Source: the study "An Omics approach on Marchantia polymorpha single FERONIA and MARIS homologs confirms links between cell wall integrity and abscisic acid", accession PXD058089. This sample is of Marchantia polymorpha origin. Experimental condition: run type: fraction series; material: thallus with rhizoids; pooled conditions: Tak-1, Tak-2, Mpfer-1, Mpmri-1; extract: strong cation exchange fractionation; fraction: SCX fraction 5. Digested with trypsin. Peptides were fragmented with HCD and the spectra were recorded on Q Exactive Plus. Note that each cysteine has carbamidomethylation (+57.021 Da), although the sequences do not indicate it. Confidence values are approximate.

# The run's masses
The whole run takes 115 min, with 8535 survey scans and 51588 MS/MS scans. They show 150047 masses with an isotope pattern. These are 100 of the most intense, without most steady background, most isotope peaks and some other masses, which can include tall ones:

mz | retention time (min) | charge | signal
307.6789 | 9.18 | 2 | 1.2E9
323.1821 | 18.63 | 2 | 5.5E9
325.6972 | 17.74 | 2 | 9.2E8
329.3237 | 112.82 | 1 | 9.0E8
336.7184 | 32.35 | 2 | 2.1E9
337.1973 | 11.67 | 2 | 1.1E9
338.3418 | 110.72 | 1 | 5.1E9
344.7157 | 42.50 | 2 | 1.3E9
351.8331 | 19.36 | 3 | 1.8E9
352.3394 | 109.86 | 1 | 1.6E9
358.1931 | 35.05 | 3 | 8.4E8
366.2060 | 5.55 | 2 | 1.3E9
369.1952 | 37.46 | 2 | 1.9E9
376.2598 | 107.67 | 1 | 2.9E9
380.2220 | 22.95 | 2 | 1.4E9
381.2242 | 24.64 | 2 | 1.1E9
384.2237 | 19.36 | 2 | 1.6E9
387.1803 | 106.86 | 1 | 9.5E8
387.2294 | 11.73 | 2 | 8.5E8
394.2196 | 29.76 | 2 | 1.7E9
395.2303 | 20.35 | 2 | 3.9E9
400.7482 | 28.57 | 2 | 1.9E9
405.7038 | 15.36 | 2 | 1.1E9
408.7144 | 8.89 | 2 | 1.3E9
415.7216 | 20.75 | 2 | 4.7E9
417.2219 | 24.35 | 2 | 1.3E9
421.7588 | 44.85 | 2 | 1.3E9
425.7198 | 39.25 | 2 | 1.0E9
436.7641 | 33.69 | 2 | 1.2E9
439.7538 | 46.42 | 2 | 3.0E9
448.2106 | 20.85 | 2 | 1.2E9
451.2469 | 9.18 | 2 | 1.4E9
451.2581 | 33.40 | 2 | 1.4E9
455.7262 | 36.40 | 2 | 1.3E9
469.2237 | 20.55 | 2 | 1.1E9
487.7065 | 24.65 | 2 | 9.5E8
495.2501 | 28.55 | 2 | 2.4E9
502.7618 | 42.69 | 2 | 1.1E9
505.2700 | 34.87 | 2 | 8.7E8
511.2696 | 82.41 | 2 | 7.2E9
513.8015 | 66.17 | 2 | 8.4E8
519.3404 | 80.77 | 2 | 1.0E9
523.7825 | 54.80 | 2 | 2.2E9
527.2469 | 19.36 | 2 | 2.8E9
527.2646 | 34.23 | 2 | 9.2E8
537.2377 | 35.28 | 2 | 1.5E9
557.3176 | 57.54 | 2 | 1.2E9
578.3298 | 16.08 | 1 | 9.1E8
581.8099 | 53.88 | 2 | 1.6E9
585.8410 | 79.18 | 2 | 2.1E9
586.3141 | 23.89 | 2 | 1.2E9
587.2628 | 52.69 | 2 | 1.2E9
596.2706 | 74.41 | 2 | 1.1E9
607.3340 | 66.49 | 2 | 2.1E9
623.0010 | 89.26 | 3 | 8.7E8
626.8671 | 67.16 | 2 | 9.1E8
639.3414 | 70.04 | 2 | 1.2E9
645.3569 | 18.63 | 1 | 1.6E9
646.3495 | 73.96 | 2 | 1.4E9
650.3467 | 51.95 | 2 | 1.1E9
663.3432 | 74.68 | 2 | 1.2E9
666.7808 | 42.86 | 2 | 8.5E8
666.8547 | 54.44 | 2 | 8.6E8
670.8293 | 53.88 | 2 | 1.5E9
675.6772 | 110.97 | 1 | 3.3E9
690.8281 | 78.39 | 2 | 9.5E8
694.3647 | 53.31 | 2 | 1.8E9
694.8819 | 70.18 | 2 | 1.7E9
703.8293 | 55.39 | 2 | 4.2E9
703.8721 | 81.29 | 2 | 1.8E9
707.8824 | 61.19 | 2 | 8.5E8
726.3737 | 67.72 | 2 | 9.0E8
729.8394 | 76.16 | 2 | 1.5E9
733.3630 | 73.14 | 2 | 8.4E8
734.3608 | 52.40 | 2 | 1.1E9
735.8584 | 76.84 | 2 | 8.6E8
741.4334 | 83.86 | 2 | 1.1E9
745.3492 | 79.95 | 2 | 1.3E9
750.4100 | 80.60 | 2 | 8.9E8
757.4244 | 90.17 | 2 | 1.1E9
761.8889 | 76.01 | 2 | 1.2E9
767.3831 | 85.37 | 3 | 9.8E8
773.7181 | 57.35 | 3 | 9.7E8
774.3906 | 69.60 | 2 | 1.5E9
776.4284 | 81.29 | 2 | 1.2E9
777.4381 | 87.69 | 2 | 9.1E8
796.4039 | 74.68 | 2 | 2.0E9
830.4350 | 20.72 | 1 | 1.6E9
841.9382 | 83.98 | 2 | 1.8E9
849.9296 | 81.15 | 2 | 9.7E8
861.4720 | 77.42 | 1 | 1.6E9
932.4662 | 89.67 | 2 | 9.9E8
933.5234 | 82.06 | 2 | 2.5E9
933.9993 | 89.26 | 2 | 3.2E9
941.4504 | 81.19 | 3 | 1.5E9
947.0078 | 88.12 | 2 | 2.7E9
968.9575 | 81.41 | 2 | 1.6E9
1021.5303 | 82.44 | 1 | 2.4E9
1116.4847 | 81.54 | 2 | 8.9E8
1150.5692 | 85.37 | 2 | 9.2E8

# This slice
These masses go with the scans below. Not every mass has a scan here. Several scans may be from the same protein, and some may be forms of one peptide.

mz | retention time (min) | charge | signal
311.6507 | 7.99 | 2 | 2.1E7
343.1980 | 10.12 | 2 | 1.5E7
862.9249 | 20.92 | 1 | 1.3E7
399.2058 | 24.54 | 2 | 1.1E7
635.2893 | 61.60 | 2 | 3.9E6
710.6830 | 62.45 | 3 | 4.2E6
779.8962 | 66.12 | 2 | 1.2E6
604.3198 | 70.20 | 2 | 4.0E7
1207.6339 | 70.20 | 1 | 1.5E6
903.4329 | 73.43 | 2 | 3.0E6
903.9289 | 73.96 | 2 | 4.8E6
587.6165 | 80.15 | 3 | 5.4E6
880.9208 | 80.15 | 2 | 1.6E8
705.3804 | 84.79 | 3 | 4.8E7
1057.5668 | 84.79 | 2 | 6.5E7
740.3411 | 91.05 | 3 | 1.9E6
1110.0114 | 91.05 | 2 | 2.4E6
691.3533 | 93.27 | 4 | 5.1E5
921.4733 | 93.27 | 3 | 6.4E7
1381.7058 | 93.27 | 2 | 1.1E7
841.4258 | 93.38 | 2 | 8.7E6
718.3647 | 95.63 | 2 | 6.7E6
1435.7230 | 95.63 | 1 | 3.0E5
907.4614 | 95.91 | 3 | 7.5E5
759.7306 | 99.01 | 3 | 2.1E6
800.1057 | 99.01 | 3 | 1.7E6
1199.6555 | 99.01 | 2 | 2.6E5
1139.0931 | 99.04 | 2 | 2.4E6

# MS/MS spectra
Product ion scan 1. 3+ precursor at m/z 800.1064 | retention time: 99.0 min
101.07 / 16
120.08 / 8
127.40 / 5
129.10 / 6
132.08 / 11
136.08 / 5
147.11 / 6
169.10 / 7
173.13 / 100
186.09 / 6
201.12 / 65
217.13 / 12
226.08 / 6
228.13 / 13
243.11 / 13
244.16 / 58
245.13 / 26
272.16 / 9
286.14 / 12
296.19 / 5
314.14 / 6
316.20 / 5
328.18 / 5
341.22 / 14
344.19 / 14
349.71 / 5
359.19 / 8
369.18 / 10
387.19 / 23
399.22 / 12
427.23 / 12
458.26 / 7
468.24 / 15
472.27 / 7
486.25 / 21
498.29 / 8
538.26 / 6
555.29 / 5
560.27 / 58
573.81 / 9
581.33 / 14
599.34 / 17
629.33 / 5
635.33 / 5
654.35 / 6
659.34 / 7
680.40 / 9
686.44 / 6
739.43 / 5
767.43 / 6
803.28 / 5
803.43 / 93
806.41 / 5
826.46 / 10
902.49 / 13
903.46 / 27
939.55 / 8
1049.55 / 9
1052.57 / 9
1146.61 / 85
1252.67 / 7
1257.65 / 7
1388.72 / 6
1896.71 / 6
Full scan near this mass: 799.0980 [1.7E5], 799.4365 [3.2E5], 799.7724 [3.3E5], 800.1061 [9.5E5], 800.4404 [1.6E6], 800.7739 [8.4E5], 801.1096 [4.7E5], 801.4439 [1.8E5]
Rank 1: TVADVIVQLANQPFVPAYLDPK (0.99)
Fragment matches:
y_1: 147.11
y_2: 244.16
y_3: 359.19
y_4: 472.27
y_5: 635.33
y_7: 803.43
y_8: 902.49
y_9: 1049.55
y_10: 1146.61
y_10++: 573.81
y_12: 1388.72
b_2: 201.12
b_3: 272.16
b_4: 387.19
b_5: 486.25
b_6: 599.34
b_8: 826.46
b_9: 939.55
y_1-H2O: 129.10
y_11-NH3: 1257.65
y_11-NH3++: 629.33
b_4-H2O: 369.18
b_5-H2O: 468.24
b_6-H2O: 581.33
b_7-H2O: 680.40
a_2: 173.13
a_5: 458.26
internal-PA: 169.10
internal-AN: 186.09
internal-PF-CO: 217.13
internal-VQ: 228.13
internal-NQ: 243.11
internal-PF: 245.13
internal-VAD: 286.14
internal-ANQ: 314.14
internal-DVI: 328.18
internal-IVQ: 341.22
internal-PFV: 344.19
internal-ADVI: 399.22
internal-QLAN: 427.23
internal-PAYLD: 560.27
Imm-Q: 101.07
Imm-F: 120.08
Imm-Y: 136.08

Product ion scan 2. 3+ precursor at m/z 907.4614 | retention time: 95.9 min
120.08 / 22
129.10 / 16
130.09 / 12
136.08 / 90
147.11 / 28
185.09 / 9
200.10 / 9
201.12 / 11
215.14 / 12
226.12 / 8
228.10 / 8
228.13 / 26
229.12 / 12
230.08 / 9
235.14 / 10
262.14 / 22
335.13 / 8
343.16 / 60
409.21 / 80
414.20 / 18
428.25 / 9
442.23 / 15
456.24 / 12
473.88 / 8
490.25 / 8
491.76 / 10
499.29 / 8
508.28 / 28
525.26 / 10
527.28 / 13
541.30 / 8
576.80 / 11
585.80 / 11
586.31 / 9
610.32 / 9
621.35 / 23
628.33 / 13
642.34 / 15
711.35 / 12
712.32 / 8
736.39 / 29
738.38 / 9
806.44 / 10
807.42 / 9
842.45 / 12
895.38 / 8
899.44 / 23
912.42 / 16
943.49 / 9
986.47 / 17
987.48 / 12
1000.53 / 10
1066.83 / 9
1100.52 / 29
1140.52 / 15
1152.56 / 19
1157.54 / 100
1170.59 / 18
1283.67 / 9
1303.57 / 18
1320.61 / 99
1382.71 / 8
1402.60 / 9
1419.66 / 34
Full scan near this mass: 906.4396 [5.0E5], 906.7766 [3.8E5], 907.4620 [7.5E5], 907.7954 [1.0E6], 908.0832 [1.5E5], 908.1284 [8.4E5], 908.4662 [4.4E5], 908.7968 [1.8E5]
Rank 1: LNDLATTLTGSTLVYGNSYDLVFDK (0.99)
Fragment matches:
y_1: 147.11
y_2: 262.14
y_3: 409.21
y_4: 508.28
y_5: 621.35
y_6: 736.39
y_7: 899.44
y_8: 986.47
y_9: 1100.52
y_10: 1157.54
y_11: 1320.61
y_12: 1419.66
b_2: 228.13
b_3: 343.16
b_4: 456.24
b_5: 527.28
b_6: 628.33
b_8: 842.45
b_9: 943.49
b_10: 1000.53
y_1-H2O: 129.10
y_1-NH3: 130.09
y_10-NH3: 1140.52
y_11-NH3: 1303.57
y_18-H2O++: 987.48
b_6-H2O: 610.32
b_12-H2O: 1170.59
b_13-H2O: 1283.67
a_4: 428.25
a_5: 499.29
internal-DL-CO: 201.12
internal-TL: 215.14
internal-DL: 229.12
internal-ND: 230.08
internal-YGN: 335.13
internal-NDLA: 414.20
Imm-F: 120.08
Imm-Y: 136.08

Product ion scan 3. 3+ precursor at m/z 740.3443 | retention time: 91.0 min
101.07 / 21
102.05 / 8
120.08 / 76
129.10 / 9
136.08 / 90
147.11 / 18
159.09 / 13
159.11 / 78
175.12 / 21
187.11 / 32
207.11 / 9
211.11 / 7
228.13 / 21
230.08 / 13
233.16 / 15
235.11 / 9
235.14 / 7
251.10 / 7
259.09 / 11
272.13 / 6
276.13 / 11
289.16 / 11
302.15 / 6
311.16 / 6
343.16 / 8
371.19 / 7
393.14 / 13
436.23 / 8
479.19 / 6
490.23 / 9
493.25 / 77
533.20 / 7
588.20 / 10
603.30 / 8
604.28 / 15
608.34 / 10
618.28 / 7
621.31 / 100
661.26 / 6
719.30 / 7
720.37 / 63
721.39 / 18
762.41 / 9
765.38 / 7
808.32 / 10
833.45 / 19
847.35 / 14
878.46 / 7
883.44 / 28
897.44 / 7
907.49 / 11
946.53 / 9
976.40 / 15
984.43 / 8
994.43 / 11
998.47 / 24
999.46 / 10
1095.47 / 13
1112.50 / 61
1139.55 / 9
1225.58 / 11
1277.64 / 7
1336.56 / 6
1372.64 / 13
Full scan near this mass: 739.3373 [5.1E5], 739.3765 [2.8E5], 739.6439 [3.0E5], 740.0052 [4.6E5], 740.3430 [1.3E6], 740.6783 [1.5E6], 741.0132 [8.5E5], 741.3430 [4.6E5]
Rank 1: SVDGSCIQFINDYVQGFNR (0.99)
Fragment matches:
y_1: 175.12
y_2: 289.16
y_3: 436.23
y_4: 493.25
y_5: 621.31
y_5++: 311.16
y_6: 720.37
y_7: 883.44
y_8: 998.47
y_9: 1112.50
y_10: 1225.58
y_11: 1372.64
b_2: 187.11
b_7: 719.30
b_8: 847.35
b_9: 994.43
b_12: 1336.56
y_5-NH3: 604.28
y_9-NH3: 1095.47
b_6-H2O: 588.20
b_9-H2O: 976.40
a_2: 159.11
internal-IN: 228.13
internal-ND: 230.08
internal-QF: 276.13
internal-IND: 343.16
internal-NDY: 393.14
internal-FIND: 490.23
Imm-Q: 101.07
Imm-F: 120.08
Imm-Y: 136.08

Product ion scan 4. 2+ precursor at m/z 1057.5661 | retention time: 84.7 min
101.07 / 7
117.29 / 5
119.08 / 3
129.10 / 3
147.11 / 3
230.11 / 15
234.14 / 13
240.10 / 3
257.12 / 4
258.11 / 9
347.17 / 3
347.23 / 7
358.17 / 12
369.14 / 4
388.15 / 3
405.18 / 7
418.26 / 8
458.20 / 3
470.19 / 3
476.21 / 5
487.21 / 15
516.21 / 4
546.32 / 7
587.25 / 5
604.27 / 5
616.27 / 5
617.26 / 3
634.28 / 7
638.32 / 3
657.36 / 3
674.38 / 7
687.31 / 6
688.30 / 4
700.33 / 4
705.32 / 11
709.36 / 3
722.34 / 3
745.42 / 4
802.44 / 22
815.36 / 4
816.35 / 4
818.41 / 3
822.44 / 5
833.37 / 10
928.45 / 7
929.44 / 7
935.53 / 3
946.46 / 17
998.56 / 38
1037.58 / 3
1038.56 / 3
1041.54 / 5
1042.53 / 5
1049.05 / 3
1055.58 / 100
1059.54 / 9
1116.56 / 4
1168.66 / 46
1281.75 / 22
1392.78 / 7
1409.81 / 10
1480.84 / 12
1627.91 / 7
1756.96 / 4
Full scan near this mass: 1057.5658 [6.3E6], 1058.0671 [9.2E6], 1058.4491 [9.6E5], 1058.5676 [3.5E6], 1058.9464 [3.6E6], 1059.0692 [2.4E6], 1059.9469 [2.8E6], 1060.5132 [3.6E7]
Rank 1: TQQEFAQLLGPVGAQQALSK (0.99)
Fragment matches:
y_1: 147.11
y_2: 234.14
y_3: 347.23
y_4: 418.26
y_5: 546.32
y_6: 674.38
y_7: 745.42
y_8: 802.44
y_10: 998.56
y_11: 1055.58
y_12: 1168.66
y_13: 1281.75
y_14: 1409.81
y_15: 1480.84
y_16: 1627.91
y_17: 1756.96
b_2: 230.11
b_3: 358.17
b_4: 487.21
b_5: 634.28
b_6: 705.32
b_7: 833.37
b_8: 946.46
b_9: 1059.54
b_10: 1116.56
y_1-H2O: 129.10
y_6-NH3: 657.36
y_11-H2O: 1037.58
y_11-NH3: 1038.56
y_14-NH3: 1392.78
b_4-NH3: 470.19
b_5-H2O: 616.27
b_5-NH3: 617.26
b_6-H2O: 687.31
b_6-NH3: 688.30
b_7-H2O: 815.36
b_7-NH3: 816.35
b_8-H2O: 928.45
b_8-NH3: 929.44
b_9-H2O: 1041.54
b_9-NH3: 1042.53
precursor-NH3++: 1049.05
internal-QE-H2O: 240.10
internal-QQ: 257.12
internal-QE: 258.11
internal-FAQ: 347.17
internal-QEF: 405.18
internal-QEFA: 476.21
Imm-Q: 101.07

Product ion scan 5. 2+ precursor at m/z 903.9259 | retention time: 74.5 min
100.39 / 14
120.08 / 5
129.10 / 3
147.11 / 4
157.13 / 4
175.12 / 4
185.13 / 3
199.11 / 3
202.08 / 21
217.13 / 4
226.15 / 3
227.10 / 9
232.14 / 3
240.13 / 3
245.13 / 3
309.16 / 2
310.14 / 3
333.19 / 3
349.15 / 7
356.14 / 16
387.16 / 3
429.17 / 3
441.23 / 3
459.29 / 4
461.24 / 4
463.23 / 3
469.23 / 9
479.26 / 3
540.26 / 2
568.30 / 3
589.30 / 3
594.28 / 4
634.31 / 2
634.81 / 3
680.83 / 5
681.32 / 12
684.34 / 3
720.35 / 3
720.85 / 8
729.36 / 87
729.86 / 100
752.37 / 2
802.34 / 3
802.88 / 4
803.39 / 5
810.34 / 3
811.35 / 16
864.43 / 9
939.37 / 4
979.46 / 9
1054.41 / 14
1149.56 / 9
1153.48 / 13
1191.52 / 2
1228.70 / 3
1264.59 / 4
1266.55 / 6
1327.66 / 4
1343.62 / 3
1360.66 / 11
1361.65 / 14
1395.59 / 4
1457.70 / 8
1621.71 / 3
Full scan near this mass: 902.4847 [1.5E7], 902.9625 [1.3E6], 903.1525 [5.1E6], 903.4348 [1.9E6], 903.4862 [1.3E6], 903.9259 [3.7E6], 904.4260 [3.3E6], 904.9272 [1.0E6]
Rank 1: SNFPPN[Deamidated]GIDFQQGATGR (0.98)
Fragment matches:
y_1: 175.12
y_2: 232.14
y_3: 333.19
y_5: 461.24
y_6: 589.30
y_8: 864.43
y_9: 979.46
y_11: 1149.56
y_12: 1264.59
y_13: 1361.65
y_13++: 681.32
y_14++: 729.86
y_15++: 803.39
b_2: 202.08
b_3: 349.15
y_13-H2O: 1343.62
y_14-H2O++: 720.85
b_4-NH3: 429.17
internal-FP-CO: 217.13
internal-FP: 245.13
internal-PPN[Deamidated]: 310.14
Imm-F: 120.08

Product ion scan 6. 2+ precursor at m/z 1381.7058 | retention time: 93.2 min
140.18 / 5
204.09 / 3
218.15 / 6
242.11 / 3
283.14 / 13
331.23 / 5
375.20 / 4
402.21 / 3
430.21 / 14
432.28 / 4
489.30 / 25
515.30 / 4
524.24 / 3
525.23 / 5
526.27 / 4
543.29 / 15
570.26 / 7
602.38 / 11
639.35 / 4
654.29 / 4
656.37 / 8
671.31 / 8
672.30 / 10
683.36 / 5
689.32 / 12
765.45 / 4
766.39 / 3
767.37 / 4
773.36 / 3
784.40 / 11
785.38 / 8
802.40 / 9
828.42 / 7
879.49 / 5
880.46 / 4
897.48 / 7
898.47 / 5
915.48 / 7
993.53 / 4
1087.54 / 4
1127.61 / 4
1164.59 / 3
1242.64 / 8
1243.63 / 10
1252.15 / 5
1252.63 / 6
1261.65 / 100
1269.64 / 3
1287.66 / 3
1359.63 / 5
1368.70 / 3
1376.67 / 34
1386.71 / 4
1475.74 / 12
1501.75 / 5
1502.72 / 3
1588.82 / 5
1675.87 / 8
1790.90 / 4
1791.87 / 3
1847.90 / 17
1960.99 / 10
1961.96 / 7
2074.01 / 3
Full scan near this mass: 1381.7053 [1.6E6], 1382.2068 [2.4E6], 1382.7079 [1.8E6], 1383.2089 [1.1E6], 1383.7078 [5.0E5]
Rank 1: TSAPANFILGDSLVDPGNNNYIGTLAK (0.99)
Fragment matches:
y_2: 218.15
y_3: 331.23
y_4: 432.28
y_5: 489.30
y_6: 602.38
y_7: 765.45
y_8: 879.49
y_9: 993.53
y_11: 1164.59
y_12: 1261.65
y_13: 1376.67
y_14: 1475.74
y_15: 1588.82
y_16: 1675.87
y_17: 1790.90
y_18: 1847.90
y_19: 1960.99
y_24++: 1252.15
b_7: 689.32
b_8: 802.40
b_9: 915.48
b_11: 1087.54
b_13: 1287.66
b_14: 1386.71
b_15: 1501.75
y_12-H2O: 1243.63
b_3-H2O: 242.11
b_6-H2O: 524.24
b_6-NH3: 525.23
b_7-H2O: 671.31
b_7-NH3: 672.30
b_8-H2O: 784.40
b_8-NH3: 785.38
b_9-H2O: 897.48
b_9-NH3: 898.47
b_13-H2O: 1269.64
b_14-H2O: 1368.70
internal-PAN: 283.14
internal-NFI: 375.20
internal-PANF: 430.21
internal-PANFI: 543.29
internal-PANFIL: 656.37

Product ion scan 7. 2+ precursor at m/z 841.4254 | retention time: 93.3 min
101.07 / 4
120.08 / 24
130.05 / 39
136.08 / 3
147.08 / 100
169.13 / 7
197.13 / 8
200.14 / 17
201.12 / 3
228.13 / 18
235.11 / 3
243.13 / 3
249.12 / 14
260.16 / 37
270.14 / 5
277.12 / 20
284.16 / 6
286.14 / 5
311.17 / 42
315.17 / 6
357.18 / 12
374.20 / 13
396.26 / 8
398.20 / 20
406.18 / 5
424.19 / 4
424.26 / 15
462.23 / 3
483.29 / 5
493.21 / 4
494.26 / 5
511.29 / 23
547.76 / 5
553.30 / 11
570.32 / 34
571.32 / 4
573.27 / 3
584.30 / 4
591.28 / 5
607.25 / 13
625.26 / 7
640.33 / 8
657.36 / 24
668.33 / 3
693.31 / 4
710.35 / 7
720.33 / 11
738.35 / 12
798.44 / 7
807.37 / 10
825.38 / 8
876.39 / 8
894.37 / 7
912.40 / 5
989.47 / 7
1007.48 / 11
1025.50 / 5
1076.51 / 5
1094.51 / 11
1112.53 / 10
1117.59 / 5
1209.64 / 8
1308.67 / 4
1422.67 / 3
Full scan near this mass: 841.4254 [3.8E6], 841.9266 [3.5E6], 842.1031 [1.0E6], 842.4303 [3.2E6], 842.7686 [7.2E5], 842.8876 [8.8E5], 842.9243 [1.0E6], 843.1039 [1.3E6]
Rank 1: EFFSGGLSSISPVNIQ (0.99)
Fragment matches:
y_1: 147.08
y_2: 260.16
y_3: 374.20
y_5: 570.32
y_6: 657.36
b_2: 277.12
b_3: 424.19
b_6: 625.26
b_7: 738.35
b_8: 825.38
b_10: 1025.50
b_11: 1112.53
y_1-NH3: 130.05
y_2-NH3: 243.13
y_3-NH3: 357.18
y_5-NH3: 553.30
y_6-NH3: 640.33
b_3-H2O: 406.18
b_4-H2O: 493.21
b_6-H2O: 607.25
b_7-H2O: 720.33
b_8-H2O: 807.37
b_10-H2O: 1007.48
b_11-H2O: 1094.51
a_2: 249.12
a_7: 710.35
internal-PV-CO: 169.13
internal-PV: 197.13
internal-NI-CO: 200.14
internal-LS: 201.12
internal-NI: 228.13
internal-FS: 235.11
internal-SPV: 284.16
internal-PVN: 311.17
internal-SGGL: 315.17
internal-SPVN: 398.20
internal-PVNI: 424.26
Imm-Q: 101.07
Imm-F: 120.08

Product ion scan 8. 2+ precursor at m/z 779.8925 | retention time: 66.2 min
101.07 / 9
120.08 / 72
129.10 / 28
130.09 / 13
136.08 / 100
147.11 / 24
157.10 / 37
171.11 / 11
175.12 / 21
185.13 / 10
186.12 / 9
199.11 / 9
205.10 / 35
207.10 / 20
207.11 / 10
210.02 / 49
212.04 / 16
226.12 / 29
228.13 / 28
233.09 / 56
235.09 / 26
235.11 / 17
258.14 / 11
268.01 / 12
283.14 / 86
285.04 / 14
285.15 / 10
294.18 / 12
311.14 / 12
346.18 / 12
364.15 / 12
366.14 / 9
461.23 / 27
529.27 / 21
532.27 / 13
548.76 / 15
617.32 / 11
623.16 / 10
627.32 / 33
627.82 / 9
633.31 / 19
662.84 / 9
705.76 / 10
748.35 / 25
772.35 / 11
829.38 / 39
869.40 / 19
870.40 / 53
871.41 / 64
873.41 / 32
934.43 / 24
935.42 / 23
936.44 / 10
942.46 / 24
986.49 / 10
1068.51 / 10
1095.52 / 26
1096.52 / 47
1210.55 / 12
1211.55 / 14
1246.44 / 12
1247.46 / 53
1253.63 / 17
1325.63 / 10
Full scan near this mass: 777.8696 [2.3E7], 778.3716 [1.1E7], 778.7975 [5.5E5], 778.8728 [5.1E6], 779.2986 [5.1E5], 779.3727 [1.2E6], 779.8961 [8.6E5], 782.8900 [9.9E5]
Rank 1: AYAPTLLGNEPGAER (0.90)
Fragment matches:
y_1: 175.12
y_5: 529.27
y_7: 772.35
y_8: 829.38
y_9: 942.46
y_12: 1253.63
y_12++: 627.32
y_13++: 662.84
b_2: 235.11
b_6: 617.32
a_2: 207.11
internal-PGA: 226.12
internal-LGN: 285.15
Imm-Y: 136.08

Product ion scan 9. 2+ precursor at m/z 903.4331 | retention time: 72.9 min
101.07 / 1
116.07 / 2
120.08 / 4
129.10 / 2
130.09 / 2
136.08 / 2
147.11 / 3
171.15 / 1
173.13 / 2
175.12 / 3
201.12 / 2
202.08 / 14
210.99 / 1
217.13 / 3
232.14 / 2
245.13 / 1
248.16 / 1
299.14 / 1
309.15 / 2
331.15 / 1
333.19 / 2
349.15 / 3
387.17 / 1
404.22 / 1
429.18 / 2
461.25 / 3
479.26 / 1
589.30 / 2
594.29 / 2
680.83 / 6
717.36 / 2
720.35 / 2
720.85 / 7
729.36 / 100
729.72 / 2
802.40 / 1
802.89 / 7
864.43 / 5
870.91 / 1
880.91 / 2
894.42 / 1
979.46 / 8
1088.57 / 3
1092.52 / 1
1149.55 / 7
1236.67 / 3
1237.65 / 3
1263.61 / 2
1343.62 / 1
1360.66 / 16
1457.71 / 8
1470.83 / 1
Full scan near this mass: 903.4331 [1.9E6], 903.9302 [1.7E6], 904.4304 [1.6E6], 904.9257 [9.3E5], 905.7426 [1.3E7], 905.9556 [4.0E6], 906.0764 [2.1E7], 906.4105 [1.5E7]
Compared with scan 5, this peptide measures about 0.99 Da lighter. Shared peaks include scan 5's y_1, y_2, y_3, y_5, y_6, y_8, y_9 and y_11. Moved by the same mass, divided by the ion's charge: that scan's y_12 to 1263.61, y_13 to 1360.66, y_13++ to 680.83, y_14++ to 729.36, y_15++ to 802.89.
Rank 1: SNFPPNGIDFQQGATGR (0.99)
Fragment matches:
y_1: 175.12
y_2: 232.14
y_3: 333.19
y_4: 404.22
y_5: 461.25
y_6: 589.30
y_7: 717.36
y_8: 864.43
y_9: 979.46
y_11: 1149.55
y_12: 1263.61
y_13: 1360.66
y_13++: 680.83
y_14: 1457.71
y_14++: 729.36
y_15++: 802.89
b_2: 202.08
b_3: 349.15
y_13-NH3: 1343.62
y_14-H2O++: 720.35
y_14-NH3++: 720.85
b_4-NH3: 429.18
precursor-H2O++: 894.42
internal-FP-CO: 217.13
internal-FP: 245.13
internal-PPN: 309.15
internal-PPNGI: 479.26
internal-PPNGID: 594.29
Imm-Q: 101.07
Imm-F: 120.08

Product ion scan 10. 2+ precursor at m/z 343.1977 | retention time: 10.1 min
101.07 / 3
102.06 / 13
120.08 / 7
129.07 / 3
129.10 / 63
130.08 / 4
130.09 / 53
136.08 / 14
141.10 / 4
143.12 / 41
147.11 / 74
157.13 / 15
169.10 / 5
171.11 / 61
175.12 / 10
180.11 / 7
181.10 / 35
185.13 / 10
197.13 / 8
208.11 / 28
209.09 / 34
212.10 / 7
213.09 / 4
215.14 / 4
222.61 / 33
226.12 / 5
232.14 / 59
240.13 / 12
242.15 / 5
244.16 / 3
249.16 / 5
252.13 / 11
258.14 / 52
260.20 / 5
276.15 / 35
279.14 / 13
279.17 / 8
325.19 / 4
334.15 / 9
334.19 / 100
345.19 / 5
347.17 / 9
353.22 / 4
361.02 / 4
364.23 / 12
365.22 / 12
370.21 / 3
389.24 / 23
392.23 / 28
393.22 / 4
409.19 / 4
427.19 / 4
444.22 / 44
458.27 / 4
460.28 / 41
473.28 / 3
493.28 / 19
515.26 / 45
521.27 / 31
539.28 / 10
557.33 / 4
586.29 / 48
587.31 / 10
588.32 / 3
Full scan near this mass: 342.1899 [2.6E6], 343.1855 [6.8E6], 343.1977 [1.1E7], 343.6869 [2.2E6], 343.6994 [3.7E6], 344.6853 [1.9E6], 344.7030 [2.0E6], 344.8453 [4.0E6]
Rank 1: unknown

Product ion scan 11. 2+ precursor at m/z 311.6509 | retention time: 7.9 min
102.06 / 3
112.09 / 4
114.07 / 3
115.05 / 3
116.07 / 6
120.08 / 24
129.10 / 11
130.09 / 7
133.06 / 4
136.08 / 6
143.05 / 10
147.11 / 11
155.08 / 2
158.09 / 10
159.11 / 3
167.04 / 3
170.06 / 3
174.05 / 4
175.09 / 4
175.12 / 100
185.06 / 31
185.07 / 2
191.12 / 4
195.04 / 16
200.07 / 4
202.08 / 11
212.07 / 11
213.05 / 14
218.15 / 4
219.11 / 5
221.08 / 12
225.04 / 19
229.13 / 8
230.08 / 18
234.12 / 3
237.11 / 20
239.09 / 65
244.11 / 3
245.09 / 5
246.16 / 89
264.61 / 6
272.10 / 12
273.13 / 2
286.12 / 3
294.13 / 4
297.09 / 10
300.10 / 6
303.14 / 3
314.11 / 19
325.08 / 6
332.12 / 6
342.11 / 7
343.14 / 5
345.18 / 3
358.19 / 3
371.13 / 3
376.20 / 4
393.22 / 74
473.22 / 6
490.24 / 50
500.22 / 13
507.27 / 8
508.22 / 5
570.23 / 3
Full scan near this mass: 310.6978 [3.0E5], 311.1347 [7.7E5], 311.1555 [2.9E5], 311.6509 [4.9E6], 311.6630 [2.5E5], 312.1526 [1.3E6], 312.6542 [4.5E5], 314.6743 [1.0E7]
Rank 1: no reliable match

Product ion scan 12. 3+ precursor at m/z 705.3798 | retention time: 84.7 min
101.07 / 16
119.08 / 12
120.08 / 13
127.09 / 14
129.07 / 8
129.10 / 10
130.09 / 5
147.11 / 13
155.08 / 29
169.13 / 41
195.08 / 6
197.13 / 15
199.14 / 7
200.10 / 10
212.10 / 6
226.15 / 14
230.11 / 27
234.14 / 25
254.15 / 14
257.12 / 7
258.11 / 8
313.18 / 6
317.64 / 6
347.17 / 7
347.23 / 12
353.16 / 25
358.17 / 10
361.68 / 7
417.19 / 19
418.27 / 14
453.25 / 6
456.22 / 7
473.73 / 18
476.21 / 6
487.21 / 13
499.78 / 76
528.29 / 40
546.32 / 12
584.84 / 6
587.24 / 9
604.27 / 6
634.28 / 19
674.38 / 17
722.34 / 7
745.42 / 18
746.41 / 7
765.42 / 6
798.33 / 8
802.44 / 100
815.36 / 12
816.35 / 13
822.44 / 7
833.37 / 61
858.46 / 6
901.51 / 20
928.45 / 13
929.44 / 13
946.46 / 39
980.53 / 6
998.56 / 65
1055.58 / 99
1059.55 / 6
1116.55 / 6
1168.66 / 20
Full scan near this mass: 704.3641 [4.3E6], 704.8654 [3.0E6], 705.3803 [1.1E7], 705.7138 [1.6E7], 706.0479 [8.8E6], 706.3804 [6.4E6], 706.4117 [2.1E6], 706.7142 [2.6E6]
Same neutral mass as scan 4, at another charge and at about the same time. The peaks in common include scan 4's y_4, y_5, y_6, y_7, y_8, y_10, y_11 and y_12.
Rank 1: TQQEFAQLLGPVGAQQALSK (0.99)
Fragment matches:
y_1: 147.11
y_2: 234.14
y_3: 347.23
y_4: 418.27
y_5: 546.32
y_6: 674.38
y_7: 745.42
y_8: 802.44
y_9: 901.51
y_10: 998.56
y_10++: 499.78
y_11: 1055.58
y_11++: 528.29
y_12: 1168.66
y_12++: 584.84
b_2: 230.11
b_3: 358.17
b_4: 487.21
b_5: 634.28
b_7: 833.37
b_8: 946.46
b_9: 1059.55
b_10: 1116.55
y_1-H2O: 129.10
y_1-NH3: 130.09
b_2-H2O: 212.10
b_7-H2O: 815.36
b_7-NH3: 816.35
b_8-H2O: 928.45
b_8-NH3: 929.44
internal-GP-CO: 127.09
internal-GA: 129.07
internal-GP: 155.08
internal-PV-CO: 169.13
internal-PV: 197.13
internal-AQ: 200.10
internal-GPV: 254.15
internal-QQ: 257.12
internal-QE: 258.11
internal-AQL: 313.18
internal-FAQ: 347.17
internal-PVGAQ: 453.25
internal-QEFA: 476.21
Imm-Q: 101.07
Imm-F: 120.08

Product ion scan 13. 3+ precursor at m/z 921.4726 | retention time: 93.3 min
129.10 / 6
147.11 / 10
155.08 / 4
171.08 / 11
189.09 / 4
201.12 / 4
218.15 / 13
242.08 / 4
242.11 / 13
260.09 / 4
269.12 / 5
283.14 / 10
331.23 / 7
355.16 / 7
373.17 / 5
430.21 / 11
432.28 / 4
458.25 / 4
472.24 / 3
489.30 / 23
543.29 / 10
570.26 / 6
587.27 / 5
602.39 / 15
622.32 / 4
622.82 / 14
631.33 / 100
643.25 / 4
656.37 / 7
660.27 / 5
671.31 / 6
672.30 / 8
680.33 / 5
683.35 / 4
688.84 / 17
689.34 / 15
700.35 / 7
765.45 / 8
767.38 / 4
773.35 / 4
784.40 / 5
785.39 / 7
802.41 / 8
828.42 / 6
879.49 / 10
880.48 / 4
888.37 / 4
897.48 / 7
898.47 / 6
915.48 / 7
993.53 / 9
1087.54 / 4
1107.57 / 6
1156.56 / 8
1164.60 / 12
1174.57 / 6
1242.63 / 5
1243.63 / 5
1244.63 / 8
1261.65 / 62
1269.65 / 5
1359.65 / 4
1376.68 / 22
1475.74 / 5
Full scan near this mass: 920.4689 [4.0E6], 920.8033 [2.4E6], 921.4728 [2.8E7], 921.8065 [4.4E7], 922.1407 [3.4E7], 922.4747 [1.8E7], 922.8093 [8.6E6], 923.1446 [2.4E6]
Same neutral mass as scan 6, in a different charge state and at about the same time. The peaks in common include scan 6's y_6, y_7, y_8, y_9, y_11, y_12, y_13 and y_14.
Rank 1: TSAPANFILGDSLVDPGNNNYIGTLAK (0.99)
Fragment matches:
y_1: 147.11
y_2: 218.15
y_3: 331.23
y_4: 432.28
y_5: 489.30
y_6: 602.39
y_7: 765.45
y_8: 879.49
y_9: 993.53
y_10: 1107.57
y_11: 1164.60
y_12: 1261.65
y_12++: 631.33
y_13: 1376.68
y_13++: 688.84
y_14: 1475.74
b_2: 189.09
b_8: 802.41
b_11: 1087.54
b_12: 1174.57
y_1-H2O: 129.10
y_2-NH3: 201.12
y_12-H2O: 1243.63
y_12-NH3: 1244.63
y_12-H2O++: 622.32
y_12-NH3++: 622.82
y_13-NH3: 1359.65
y_13-NH3++: 680.33
b_2-H2O: 171.08
b_3-H2O: 242.11
b_7-H2O: 671.31
b_7-NH3: 672.30
b_8-H2O: 784.40
b_8-NH3: 785.39
b_9-H2O: 897.48
b_9-NH3: 898.47
b_12-H2O: 1156.56
b_13-H2O: 1269.65
internal-PG: 155.08
internal-GDS-H2O: 242.08
internal-GDS: 260.09
internal-PGN: 269.12
internal-PAN: 283.14
internal-LGDS: 373.17
internal-PANF: 430.21
internal-PANFI: 543.29
internal-PANFIL: 656.37
internal-PGNNNY: 660.27

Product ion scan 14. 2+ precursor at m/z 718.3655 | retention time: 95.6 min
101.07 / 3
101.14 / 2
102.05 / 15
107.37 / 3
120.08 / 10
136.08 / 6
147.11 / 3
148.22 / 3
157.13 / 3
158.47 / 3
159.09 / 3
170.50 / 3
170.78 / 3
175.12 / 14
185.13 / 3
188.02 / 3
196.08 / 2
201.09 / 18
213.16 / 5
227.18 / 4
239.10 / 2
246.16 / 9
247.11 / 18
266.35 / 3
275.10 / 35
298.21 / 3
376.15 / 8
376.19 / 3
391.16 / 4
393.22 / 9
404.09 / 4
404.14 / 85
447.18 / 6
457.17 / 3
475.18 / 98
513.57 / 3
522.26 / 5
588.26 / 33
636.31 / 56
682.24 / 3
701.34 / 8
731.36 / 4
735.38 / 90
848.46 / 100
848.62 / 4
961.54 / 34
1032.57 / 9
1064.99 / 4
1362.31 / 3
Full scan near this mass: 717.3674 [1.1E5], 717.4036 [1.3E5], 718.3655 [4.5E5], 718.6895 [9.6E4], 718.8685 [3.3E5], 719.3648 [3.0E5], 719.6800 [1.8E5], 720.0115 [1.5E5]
Rank 1: [Gln->pyro-Glu]-QYEALLVNEFAR (0.99)
Fragment matches:
y_1: 175.12
y_2: 246.16
y_3: 393.22
y_4: 522.26
y_5: 636.31
y_6: 735.38
y_7: 848.46
y_8: 961.54
b_2: 275.10
b_3: 404.14
b_4: 475.18
b_5: 588.26
b_6: 701.34
y_3-NH3: 376.19
b_4-H2O: 457.17
a_2: 247.11
a_3: 376.15
a_4: 447.18
internal-AL-CO: 157.13
internal-AL: 185.13
internal-EA: 201.09
internal-LV: 213.16
internal-LL: 227.18
internal-ALL: 298.21
internal-NEF: 391.16
Imm-Q: 101.07
Imm-E: 102.05
Imm-F: 120.08
Imm-Y: 136.08

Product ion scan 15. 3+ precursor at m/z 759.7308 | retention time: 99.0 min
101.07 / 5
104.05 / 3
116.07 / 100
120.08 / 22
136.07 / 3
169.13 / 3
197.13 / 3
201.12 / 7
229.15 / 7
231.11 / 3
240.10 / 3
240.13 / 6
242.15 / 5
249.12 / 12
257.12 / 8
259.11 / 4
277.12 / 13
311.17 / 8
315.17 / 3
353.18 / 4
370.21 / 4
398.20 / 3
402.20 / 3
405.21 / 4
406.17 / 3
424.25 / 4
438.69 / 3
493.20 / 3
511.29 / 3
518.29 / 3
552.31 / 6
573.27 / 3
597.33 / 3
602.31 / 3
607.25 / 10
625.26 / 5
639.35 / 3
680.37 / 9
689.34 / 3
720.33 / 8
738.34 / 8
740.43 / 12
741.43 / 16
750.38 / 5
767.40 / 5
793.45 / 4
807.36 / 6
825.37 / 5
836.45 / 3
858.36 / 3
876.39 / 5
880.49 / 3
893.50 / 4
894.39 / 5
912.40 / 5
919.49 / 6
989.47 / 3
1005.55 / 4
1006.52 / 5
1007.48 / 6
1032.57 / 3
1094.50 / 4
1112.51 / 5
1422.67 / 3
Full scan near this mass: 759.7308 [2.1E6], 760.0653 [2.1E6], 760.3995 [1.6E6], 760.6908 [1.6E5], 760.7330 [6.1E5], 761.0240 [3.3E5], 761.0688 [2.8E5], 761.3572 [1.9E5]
Against scan 7, the neutral mass is about 595.33 Da heavier. The peaks in common include scan 7's b_2, b_6, b_7, b_8 and b_11.
Rank 1: EFFSGGLSSISPVNIQQLGSLP (0.90)
Fragment matches:
y_1: 116.07
y_2: 229.15
b_2: 277.12
b_6: 625.26
b_7: 738.34
b_8: 825.37
b_9: 912.40
b_11: 1112.51
b_14: 1422.67
y_6-NH3: 597.33
b_2-H2O: 259.11
b_3-H2O: 406.17
b_4-H2O: 493.20
b_6-H2O: 607.25
b_7-H2O: 720.33
b_8-H2O: 807.36
b_9-H2O: 894.39
b_10-H2O: 1007.48
b_11-H2O: 1094.50
a_2: 249.12
internal-PV-CO: 169.13
internal-PV: 197.13
internal-LS: 201.12
internal-IQ: 242.15
internal-QQ: 257.12
internal-PVN: 311.17
internal-SGGL: 315.17
internal-IQQ: 370.21
internal-SPVN: 398.20
internal-PVNI: 424.25
internal-PVNIQ: 552.31
internal-PVNIQQ: 680.37
Imm-Q: 101.07
Imm-F: 120.08

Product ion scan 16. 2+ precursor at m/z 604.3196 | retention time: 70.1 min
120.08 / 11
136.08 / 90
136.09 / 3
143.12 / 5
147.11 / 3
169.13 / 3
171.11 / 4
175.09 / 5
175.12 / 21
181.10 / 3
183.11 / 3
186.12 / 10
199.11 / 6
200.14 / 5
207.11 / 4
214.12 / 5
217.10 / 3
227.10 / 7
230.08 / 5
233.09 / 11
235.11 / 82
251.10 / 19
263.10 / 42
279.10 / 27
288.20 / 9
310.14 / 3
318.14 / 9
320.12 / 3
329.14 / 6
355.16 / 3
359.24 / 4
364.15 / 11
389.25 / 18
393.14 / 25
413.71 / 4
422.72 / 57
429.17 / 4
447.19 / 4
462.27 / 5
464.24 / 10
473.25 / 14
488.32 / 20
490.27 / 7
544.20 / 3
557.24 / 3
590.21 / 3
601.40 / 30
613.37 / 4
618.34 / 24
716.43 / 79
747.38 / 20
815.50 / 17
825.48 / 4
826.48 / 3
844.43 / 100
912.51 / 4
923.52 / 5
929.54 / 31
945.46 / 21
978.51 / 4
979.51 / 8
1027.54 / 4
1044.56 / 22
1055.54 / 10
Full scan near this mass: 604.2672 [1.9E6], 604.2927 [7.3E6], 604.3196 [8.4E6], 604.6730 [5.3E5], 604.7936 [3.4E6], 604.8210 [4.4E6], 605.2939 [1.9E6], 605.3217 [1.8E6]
Rank 1: YDNVDLVTIR (0.99)
Fragment matches:
y_1: 175.12
y_2: 288.20
y_3: 389.25
y_4: 488.32
y_5: 601.40
y_6: 716.43
y_7: 815.50
y_8: 929.54
y_9: 1044.56
b_2: 279.10
b_3: 393.14
y_8-NH3: 912.51
y_9-NH3: 1027.54
b_5-NH3: 590.21
a_2: 251.10
internal-NV-CO: 186.12
internal-NV: 214.12
internal-DN: 230.08
internal-DNV: 329.14
Imm-Y: 136.08
Probably co-isolated: DFTPEQMAIR (2+), giving b_2 263.10, y_3 359.24, b_3 364.15, y_5 618.34, y_6 747.38, y_7 844.43

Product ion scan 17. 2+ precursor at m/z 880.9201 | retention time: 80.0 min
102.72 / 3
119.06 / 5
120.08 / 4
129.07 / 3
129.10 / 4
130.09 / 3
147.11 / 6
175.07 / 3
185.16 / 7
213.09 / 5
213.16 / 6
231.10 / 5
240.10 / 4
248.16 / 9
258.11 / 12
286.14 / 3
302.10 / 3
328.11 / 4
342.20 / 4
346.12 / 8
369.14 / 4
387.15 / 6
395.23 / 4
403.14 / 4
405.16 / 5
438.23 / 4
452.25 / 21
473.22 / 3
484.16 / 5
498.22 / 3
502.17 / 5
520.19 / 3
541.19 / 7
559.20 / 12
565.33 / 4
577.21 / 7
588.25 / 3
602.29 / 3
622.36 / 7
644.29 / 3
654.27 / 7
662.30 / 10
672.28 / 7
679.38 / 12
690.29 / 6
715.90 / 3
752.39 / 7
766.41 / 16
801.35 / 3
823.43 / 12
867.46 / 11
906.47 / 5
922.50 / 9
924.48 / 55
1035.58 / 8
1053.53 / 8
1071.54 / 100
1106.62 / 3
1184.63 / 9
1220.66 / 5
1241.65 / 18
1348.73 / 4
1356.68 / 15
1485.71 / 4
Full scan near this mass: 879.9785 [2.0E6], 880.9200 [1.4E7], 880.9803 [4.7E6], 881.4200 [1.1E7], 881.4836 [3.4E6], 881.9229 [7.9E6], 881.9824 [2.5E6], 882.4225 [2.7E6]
Rank 1: SSTEDGIFGTSGGIGFTK (0.99)
Fragment matches:
y_1: 147.11
y_2: 248.16
y_3: 395.23
y_4: 452.25
y_5: 565.33
y_6: 622.36
y_7: 679.38
y_8: 766.41
y_9: 867.46
y_10: 924.48
y_11: 1071.54
y_12: 1184.63
y_13: 1241.65
y_14: 1356.68
y_15: 1485.71
b_2: 175.07
b_4: 405.16
b_5: 520.19
b_6: 577.21
b_7: 690.29
y_1-H2O: 129.10
y_1-NH3: 130.09
y_10-H2O: 906.47
y_11-H2O: 1053.53
b_3-H2O: 258.11
b_4-H2O: 387.15
b_5-H2O: 502.17
b_6-H2O: 559.20
b_7-H2O: 672.28
a_7: 662.30
internal-TE-H2O: 213.09
internal-TE: 231.10
internal-DGI: 286.14
internal-EDG: 302.10
internal-TED-H2O: 328.11
internal-TED: 346.12
internal-TEDG: 403.14
Imm-F: 120.08

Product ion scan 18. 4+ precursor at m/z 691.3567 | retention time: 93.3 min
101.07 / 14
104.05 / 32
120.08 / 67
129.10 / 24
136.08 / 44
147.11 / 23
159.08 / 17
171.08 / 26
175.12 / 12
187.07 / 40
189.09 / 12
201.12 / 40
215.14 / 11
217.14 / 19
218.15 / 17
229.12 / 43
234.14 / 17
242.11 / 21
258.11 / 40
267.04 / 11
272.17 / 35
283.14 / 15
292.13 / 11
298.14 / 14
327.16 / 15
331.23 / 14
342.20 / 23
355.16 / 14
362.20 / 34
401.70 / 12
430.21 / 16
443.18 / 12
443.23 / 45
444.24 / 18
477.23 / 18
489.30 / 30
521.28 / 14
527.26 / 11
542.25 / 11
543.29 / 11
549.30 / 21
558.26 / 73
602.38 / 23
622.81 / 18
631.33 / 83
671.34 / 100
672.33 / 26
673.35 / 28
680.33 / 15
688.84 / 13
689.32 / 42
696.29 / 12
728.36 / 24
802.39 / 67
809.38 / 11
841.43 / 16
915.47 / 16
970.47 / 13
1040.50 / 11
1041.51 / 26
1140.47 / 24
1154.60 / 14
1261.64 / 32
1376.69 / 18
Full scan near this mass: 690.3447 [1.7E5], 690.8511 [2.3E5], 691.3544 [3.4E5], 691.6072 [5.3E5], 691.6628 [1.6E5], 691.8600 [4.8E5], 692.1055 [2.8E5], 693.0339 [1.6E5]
The same neutral mass as scan 6, in a different charge state and at about the same time. Recurring here: scan 6's b_7, y_2, y_3, y_5, y_6, y_12 and y_13.
Rank 1: TSAPANFILGDSLVDPGNNNYIGTLAK (0.90)
Fragment matches:
y_1: 147.11
y_2: 218.15
y_3: 331.23
y_5: 489.30
y_6: 602.38
y_12: 1261.64
y_12++: 631.33
y_13: 1376.69
y_13++: 688.84
b_2: 189.09
b_6: 542.25
b_7: 689.32
y_1-H2O: 129.10
y_2-NH3: 201.12
y_12-NH3++: 622.81
y_13-NH3++: 680.33
b_2-H2O: 171.08
b_3-H2O: 242.11
internal-PAN: 283.14
internal-SAPA: 327.16
internal-PANFI: 543.29
Imm-F: 120.08
Imm-Y: 136.08

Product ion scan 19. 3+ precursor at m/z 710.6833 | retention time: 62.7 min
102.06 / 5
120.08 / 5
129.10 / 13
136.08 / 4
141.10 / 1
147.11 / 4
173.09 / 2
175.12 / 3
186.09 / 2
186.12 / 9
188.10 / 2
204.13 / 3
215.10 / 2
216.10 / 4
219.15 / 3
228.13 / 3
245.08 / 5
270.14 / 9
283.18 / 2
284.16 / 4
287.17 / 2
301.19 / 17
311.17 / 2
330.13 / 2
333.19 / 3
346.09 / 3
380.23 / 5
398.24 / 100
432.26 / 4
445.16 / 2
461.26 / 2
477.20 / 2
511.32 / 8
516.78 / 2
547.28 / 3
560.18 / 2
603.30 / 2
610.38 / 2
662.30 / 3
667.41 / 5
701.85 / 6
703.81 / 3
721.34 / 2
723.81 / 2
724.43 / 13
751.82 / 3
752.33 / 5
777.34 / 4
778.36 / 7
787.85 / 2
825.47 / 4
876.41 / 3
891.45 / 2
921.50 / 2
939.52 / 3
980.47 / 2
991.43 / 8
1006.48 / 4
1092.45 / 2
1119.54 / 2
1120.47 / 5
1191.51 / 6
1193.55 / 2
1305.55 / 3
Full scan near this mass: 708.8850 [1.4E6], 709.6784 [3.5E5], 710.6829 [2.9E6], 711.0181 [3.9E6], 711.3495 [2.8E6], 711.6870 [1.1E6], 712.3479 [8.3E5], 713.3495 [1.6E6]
Rank 1: GKFVDDDVDEANTGGVIPPGK (0.99)
Fragment matches:
y_1: 147.11
y_2: 204.13
y_3: 301.19
y_4: 398.24
y_5: 511.32
y_6: 610.38
y_7: 667.41
y_8: 724.43
y_9: 825.47
y_10: 939.52
b_2: 186.12
b_3: 333.19
b_4: 432.26
b_5: 547.28
b_6: 662.30
b_7: 777.34
b_8: 876.41
b_9: 991.43
b_10: 1120.47
b_11: 1191.51
b_12: 1305.55
b_13++: 703.81
y_1-H2O: 129.10
y_3-H2O: 283.18
y_3-NH3: 284.16
y_4-H2O: 380.23
y_10-H2O: 921.50
y_10-H2O++: 461.26
b_14-NH3++: 723.81
b_15-H2O++: 751.82
internal-AN: 186.09
internal-NT-CO: 188.10
internal-VD: 215.10
internal-NT: 216.10
internal-DE: 245.08
internal-VDD: 330.13
internal-DDD: 346.09
internal-VDDD: 445.16
internal-FVDD: 477.20
Imm-E: 102.06
Imm-F: 120.08

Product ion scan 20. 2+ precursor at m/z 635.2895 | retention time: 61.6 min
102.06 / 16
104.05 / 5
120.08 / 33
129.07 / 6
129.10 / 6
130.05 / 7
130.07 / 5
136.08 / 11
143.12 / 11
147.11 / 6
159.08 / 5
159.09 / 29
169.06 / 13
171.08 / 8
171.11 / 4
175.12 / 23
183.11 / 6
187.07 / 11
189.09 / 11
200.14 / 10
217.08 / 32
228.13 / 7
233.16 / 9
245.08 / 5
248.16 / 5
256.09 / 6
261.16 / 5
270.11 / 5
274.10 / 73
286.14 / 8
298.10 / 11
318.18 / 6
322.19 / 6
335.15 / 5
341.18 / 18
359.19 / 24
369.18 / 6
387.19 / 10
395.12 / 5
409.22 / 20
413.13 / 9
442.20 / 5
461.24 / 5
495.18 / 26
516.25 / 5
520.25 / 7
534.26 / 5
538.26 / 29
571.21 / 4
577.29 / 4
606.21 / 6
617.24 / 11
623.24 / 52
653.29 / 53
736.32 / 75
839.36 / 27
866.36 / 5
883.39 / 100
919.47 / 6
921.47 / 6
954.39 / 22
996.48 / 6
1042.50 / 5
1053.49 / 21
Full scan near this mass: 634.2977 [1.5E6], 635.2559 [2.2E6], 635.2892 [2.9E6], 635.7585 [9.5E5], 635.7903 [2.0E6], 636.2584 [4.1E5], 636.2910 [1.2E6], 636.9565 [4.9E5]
Rank 1: TDGLFLQCCR (0.99)
Fragment matches:
y_1: 175.12
y_2: 335.15
y_3: 495.18
y_4: 623.24
y_5: 736.32
y_6: 883.39
y_6++: 442.20
y_8: 1053.49
b_2: 217.08
b_3: 274.10
b_4: 387.19
b_5: 534.26
y_4-NH3: 606.21
y_6-NH3: 866.36
b_3-H2O: 256.09
b_4-H2O: 369.18
b_5-H2O: 516.25
a_2: 189.09
a_4: 359.19
internal-GL-CO: 143.12
internal-GL: 171.11
internal-LF-CO: 233.16
internal-LF: 261.16
internal-DGL: 286.14
internal-GLF: 318.18
Imm-F: 120.08
Probably co-isolated: EGEDWDESFR (2+), giving b_2 187.07, y_2 322.19, y_3 409.22, y_4 538.26, y_5 653.29, y_6 839.36, y_7 954.39

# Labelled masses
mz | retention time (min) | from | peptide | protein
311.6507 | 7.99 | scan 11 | no label | -
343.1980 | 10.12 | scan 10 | no label | -
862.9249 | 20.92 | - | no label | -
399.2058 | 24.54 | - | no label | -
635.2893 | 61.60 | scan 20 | TDGLFLQCCR | Isopropylmalate dehydrogenase-like domain-containing protein (A0A176WKP7)
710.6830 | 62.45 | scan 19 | GKFVDDDVDEANTGGVIPPGK | Uncharacterized protein (A0A176WDR9)
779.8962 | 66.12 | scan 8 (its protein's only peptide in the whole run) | AYAPTLLGNEPGAER | AB hydrolase-1 domain-containing protein (A0AAF6BXW8) (rests on one peptide)
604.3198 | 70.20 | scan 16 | YDNVDLVTIR | Isopropylmalate dehydrogenase-like domain-containing protein (A0A176WKP7)
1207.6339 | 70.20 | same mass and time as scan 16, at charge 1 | YDNVDLVTIR | Isopropylmalate dehydrogenase-like domain-containing protein (A0A176WKP7)
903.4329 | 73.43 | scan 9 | SNFPPNGIDFQQGATGR | GDSL esterase/lipase (A0AAF6AM57)
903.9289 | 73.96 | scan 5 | SNFPPN[Deamidated]GIDFQQGATGR | GDSL esterase/lipase (A0AAF6AM57)
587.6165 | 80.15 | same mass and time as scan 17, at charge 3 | SSTEDGIFGTSGGIGFTK | Uncharacterized protein (A0A176WDR9)
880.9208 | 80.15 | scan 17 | SSTEDGIFGTSGGIGFTK | Uncharacterized protein (A0A176WDR9)
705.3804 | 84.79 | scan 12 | TQQEFAQLLGPVGAQQALSK | GDSL esterase/lipase (A0AAF6AM57)
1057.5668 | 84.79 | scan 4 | TQQEFAQLLGPVGAQQALSK | GDSL esterase/lipase (A0AAF6AM57)
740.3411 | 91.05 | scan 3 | SVDGSCIQFINDYVQGFNR | GDSL esterase/lipase (A0AAF6AM57)
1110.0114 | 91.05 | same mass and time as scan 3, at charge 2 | SVDGSCIQFINDYVQGFNR | GDSL esterase/lipase (A0AAF6AM57)
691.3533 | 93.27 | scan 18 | TSAPANFILGDSLVDPGNNNYIGTLAK | GDSL esterase/lipase (A0AAF6AM57)
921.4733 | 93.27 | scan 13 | TSAPANFILGDSLVDPGNNNYIGTLAK | GDSL esterase/lipase (A0AAF6AM57)
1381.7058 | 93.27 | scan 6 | TSAPANFILGDSLVDPGNNNYIGTLAK | GDSL esterase/lipase (A0AAF6AM57)
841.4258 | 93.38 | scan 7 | EFFSGGLSSISPVNIQ | GDSL esterase/lipase (A0AAF6AM57)
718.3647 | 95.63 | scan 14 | [Gln->pyro-Glu]-QYEALLVNEFAR | GDSL esterase/lipase (A0AAF6AM57)
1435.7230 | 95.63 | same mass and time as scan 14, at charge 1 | [Gln->pyro-Glu]-QYEALLVNEFAR | GDSL esterase/lipase (A0AAF6AM57)
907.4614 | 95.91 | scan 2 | LNDLATTLTGSTLVYGNSYDLVFDK | GDSL esterase/lipase (A0AAF6AM57)
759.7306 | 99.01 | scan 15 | EFFSGGLSSISPVNIQQLGSLP | GDSL esterase/lipase (A0AAF6AM57)
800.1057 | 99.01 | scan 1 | TVADVIVQLANQPFVPAYLDPK | GDSL esterase/lipase (A0AAF6AM57)
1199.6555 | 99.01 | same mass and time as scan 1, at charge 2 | TVADVIVQLANQPFVPAYLDPK | GDSL esterase/lipase (A0AAF6AM57)
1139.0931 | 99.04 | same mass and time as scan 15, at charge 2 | EFFSGGLSSISPVNIQQLGSLP | GDSL esterase/lipase (A0AAF6AM57)

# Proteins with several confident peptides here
- Scans 1, 2, 3, 4, 5, 6, 7, 9, 12, 13, 14, 15 and 18: 9 peptides of GDSL esterase/lipase (Mp_1g06380, A0AAF6AM57). These scans cover residues 38-81, 87-108, 151-170, 201-212, 245-263, 269-293 and 353-374 of its 374 residues.
- Scans 16 and 20: 2 peptides of Isopropylmalate dehydrogenase-like domain-containing protein (AXG93_4689s1040, A0A176WKP7). These scans cover residues 168-177 and 238-247 of its 396 residues.
- Scans 17 and 19: 2 peptides of Uncharacterized protein (AXG93_424s1050, A0A176WDR9). These scans cover residues 85-102 and 168-188 of its 281 residues.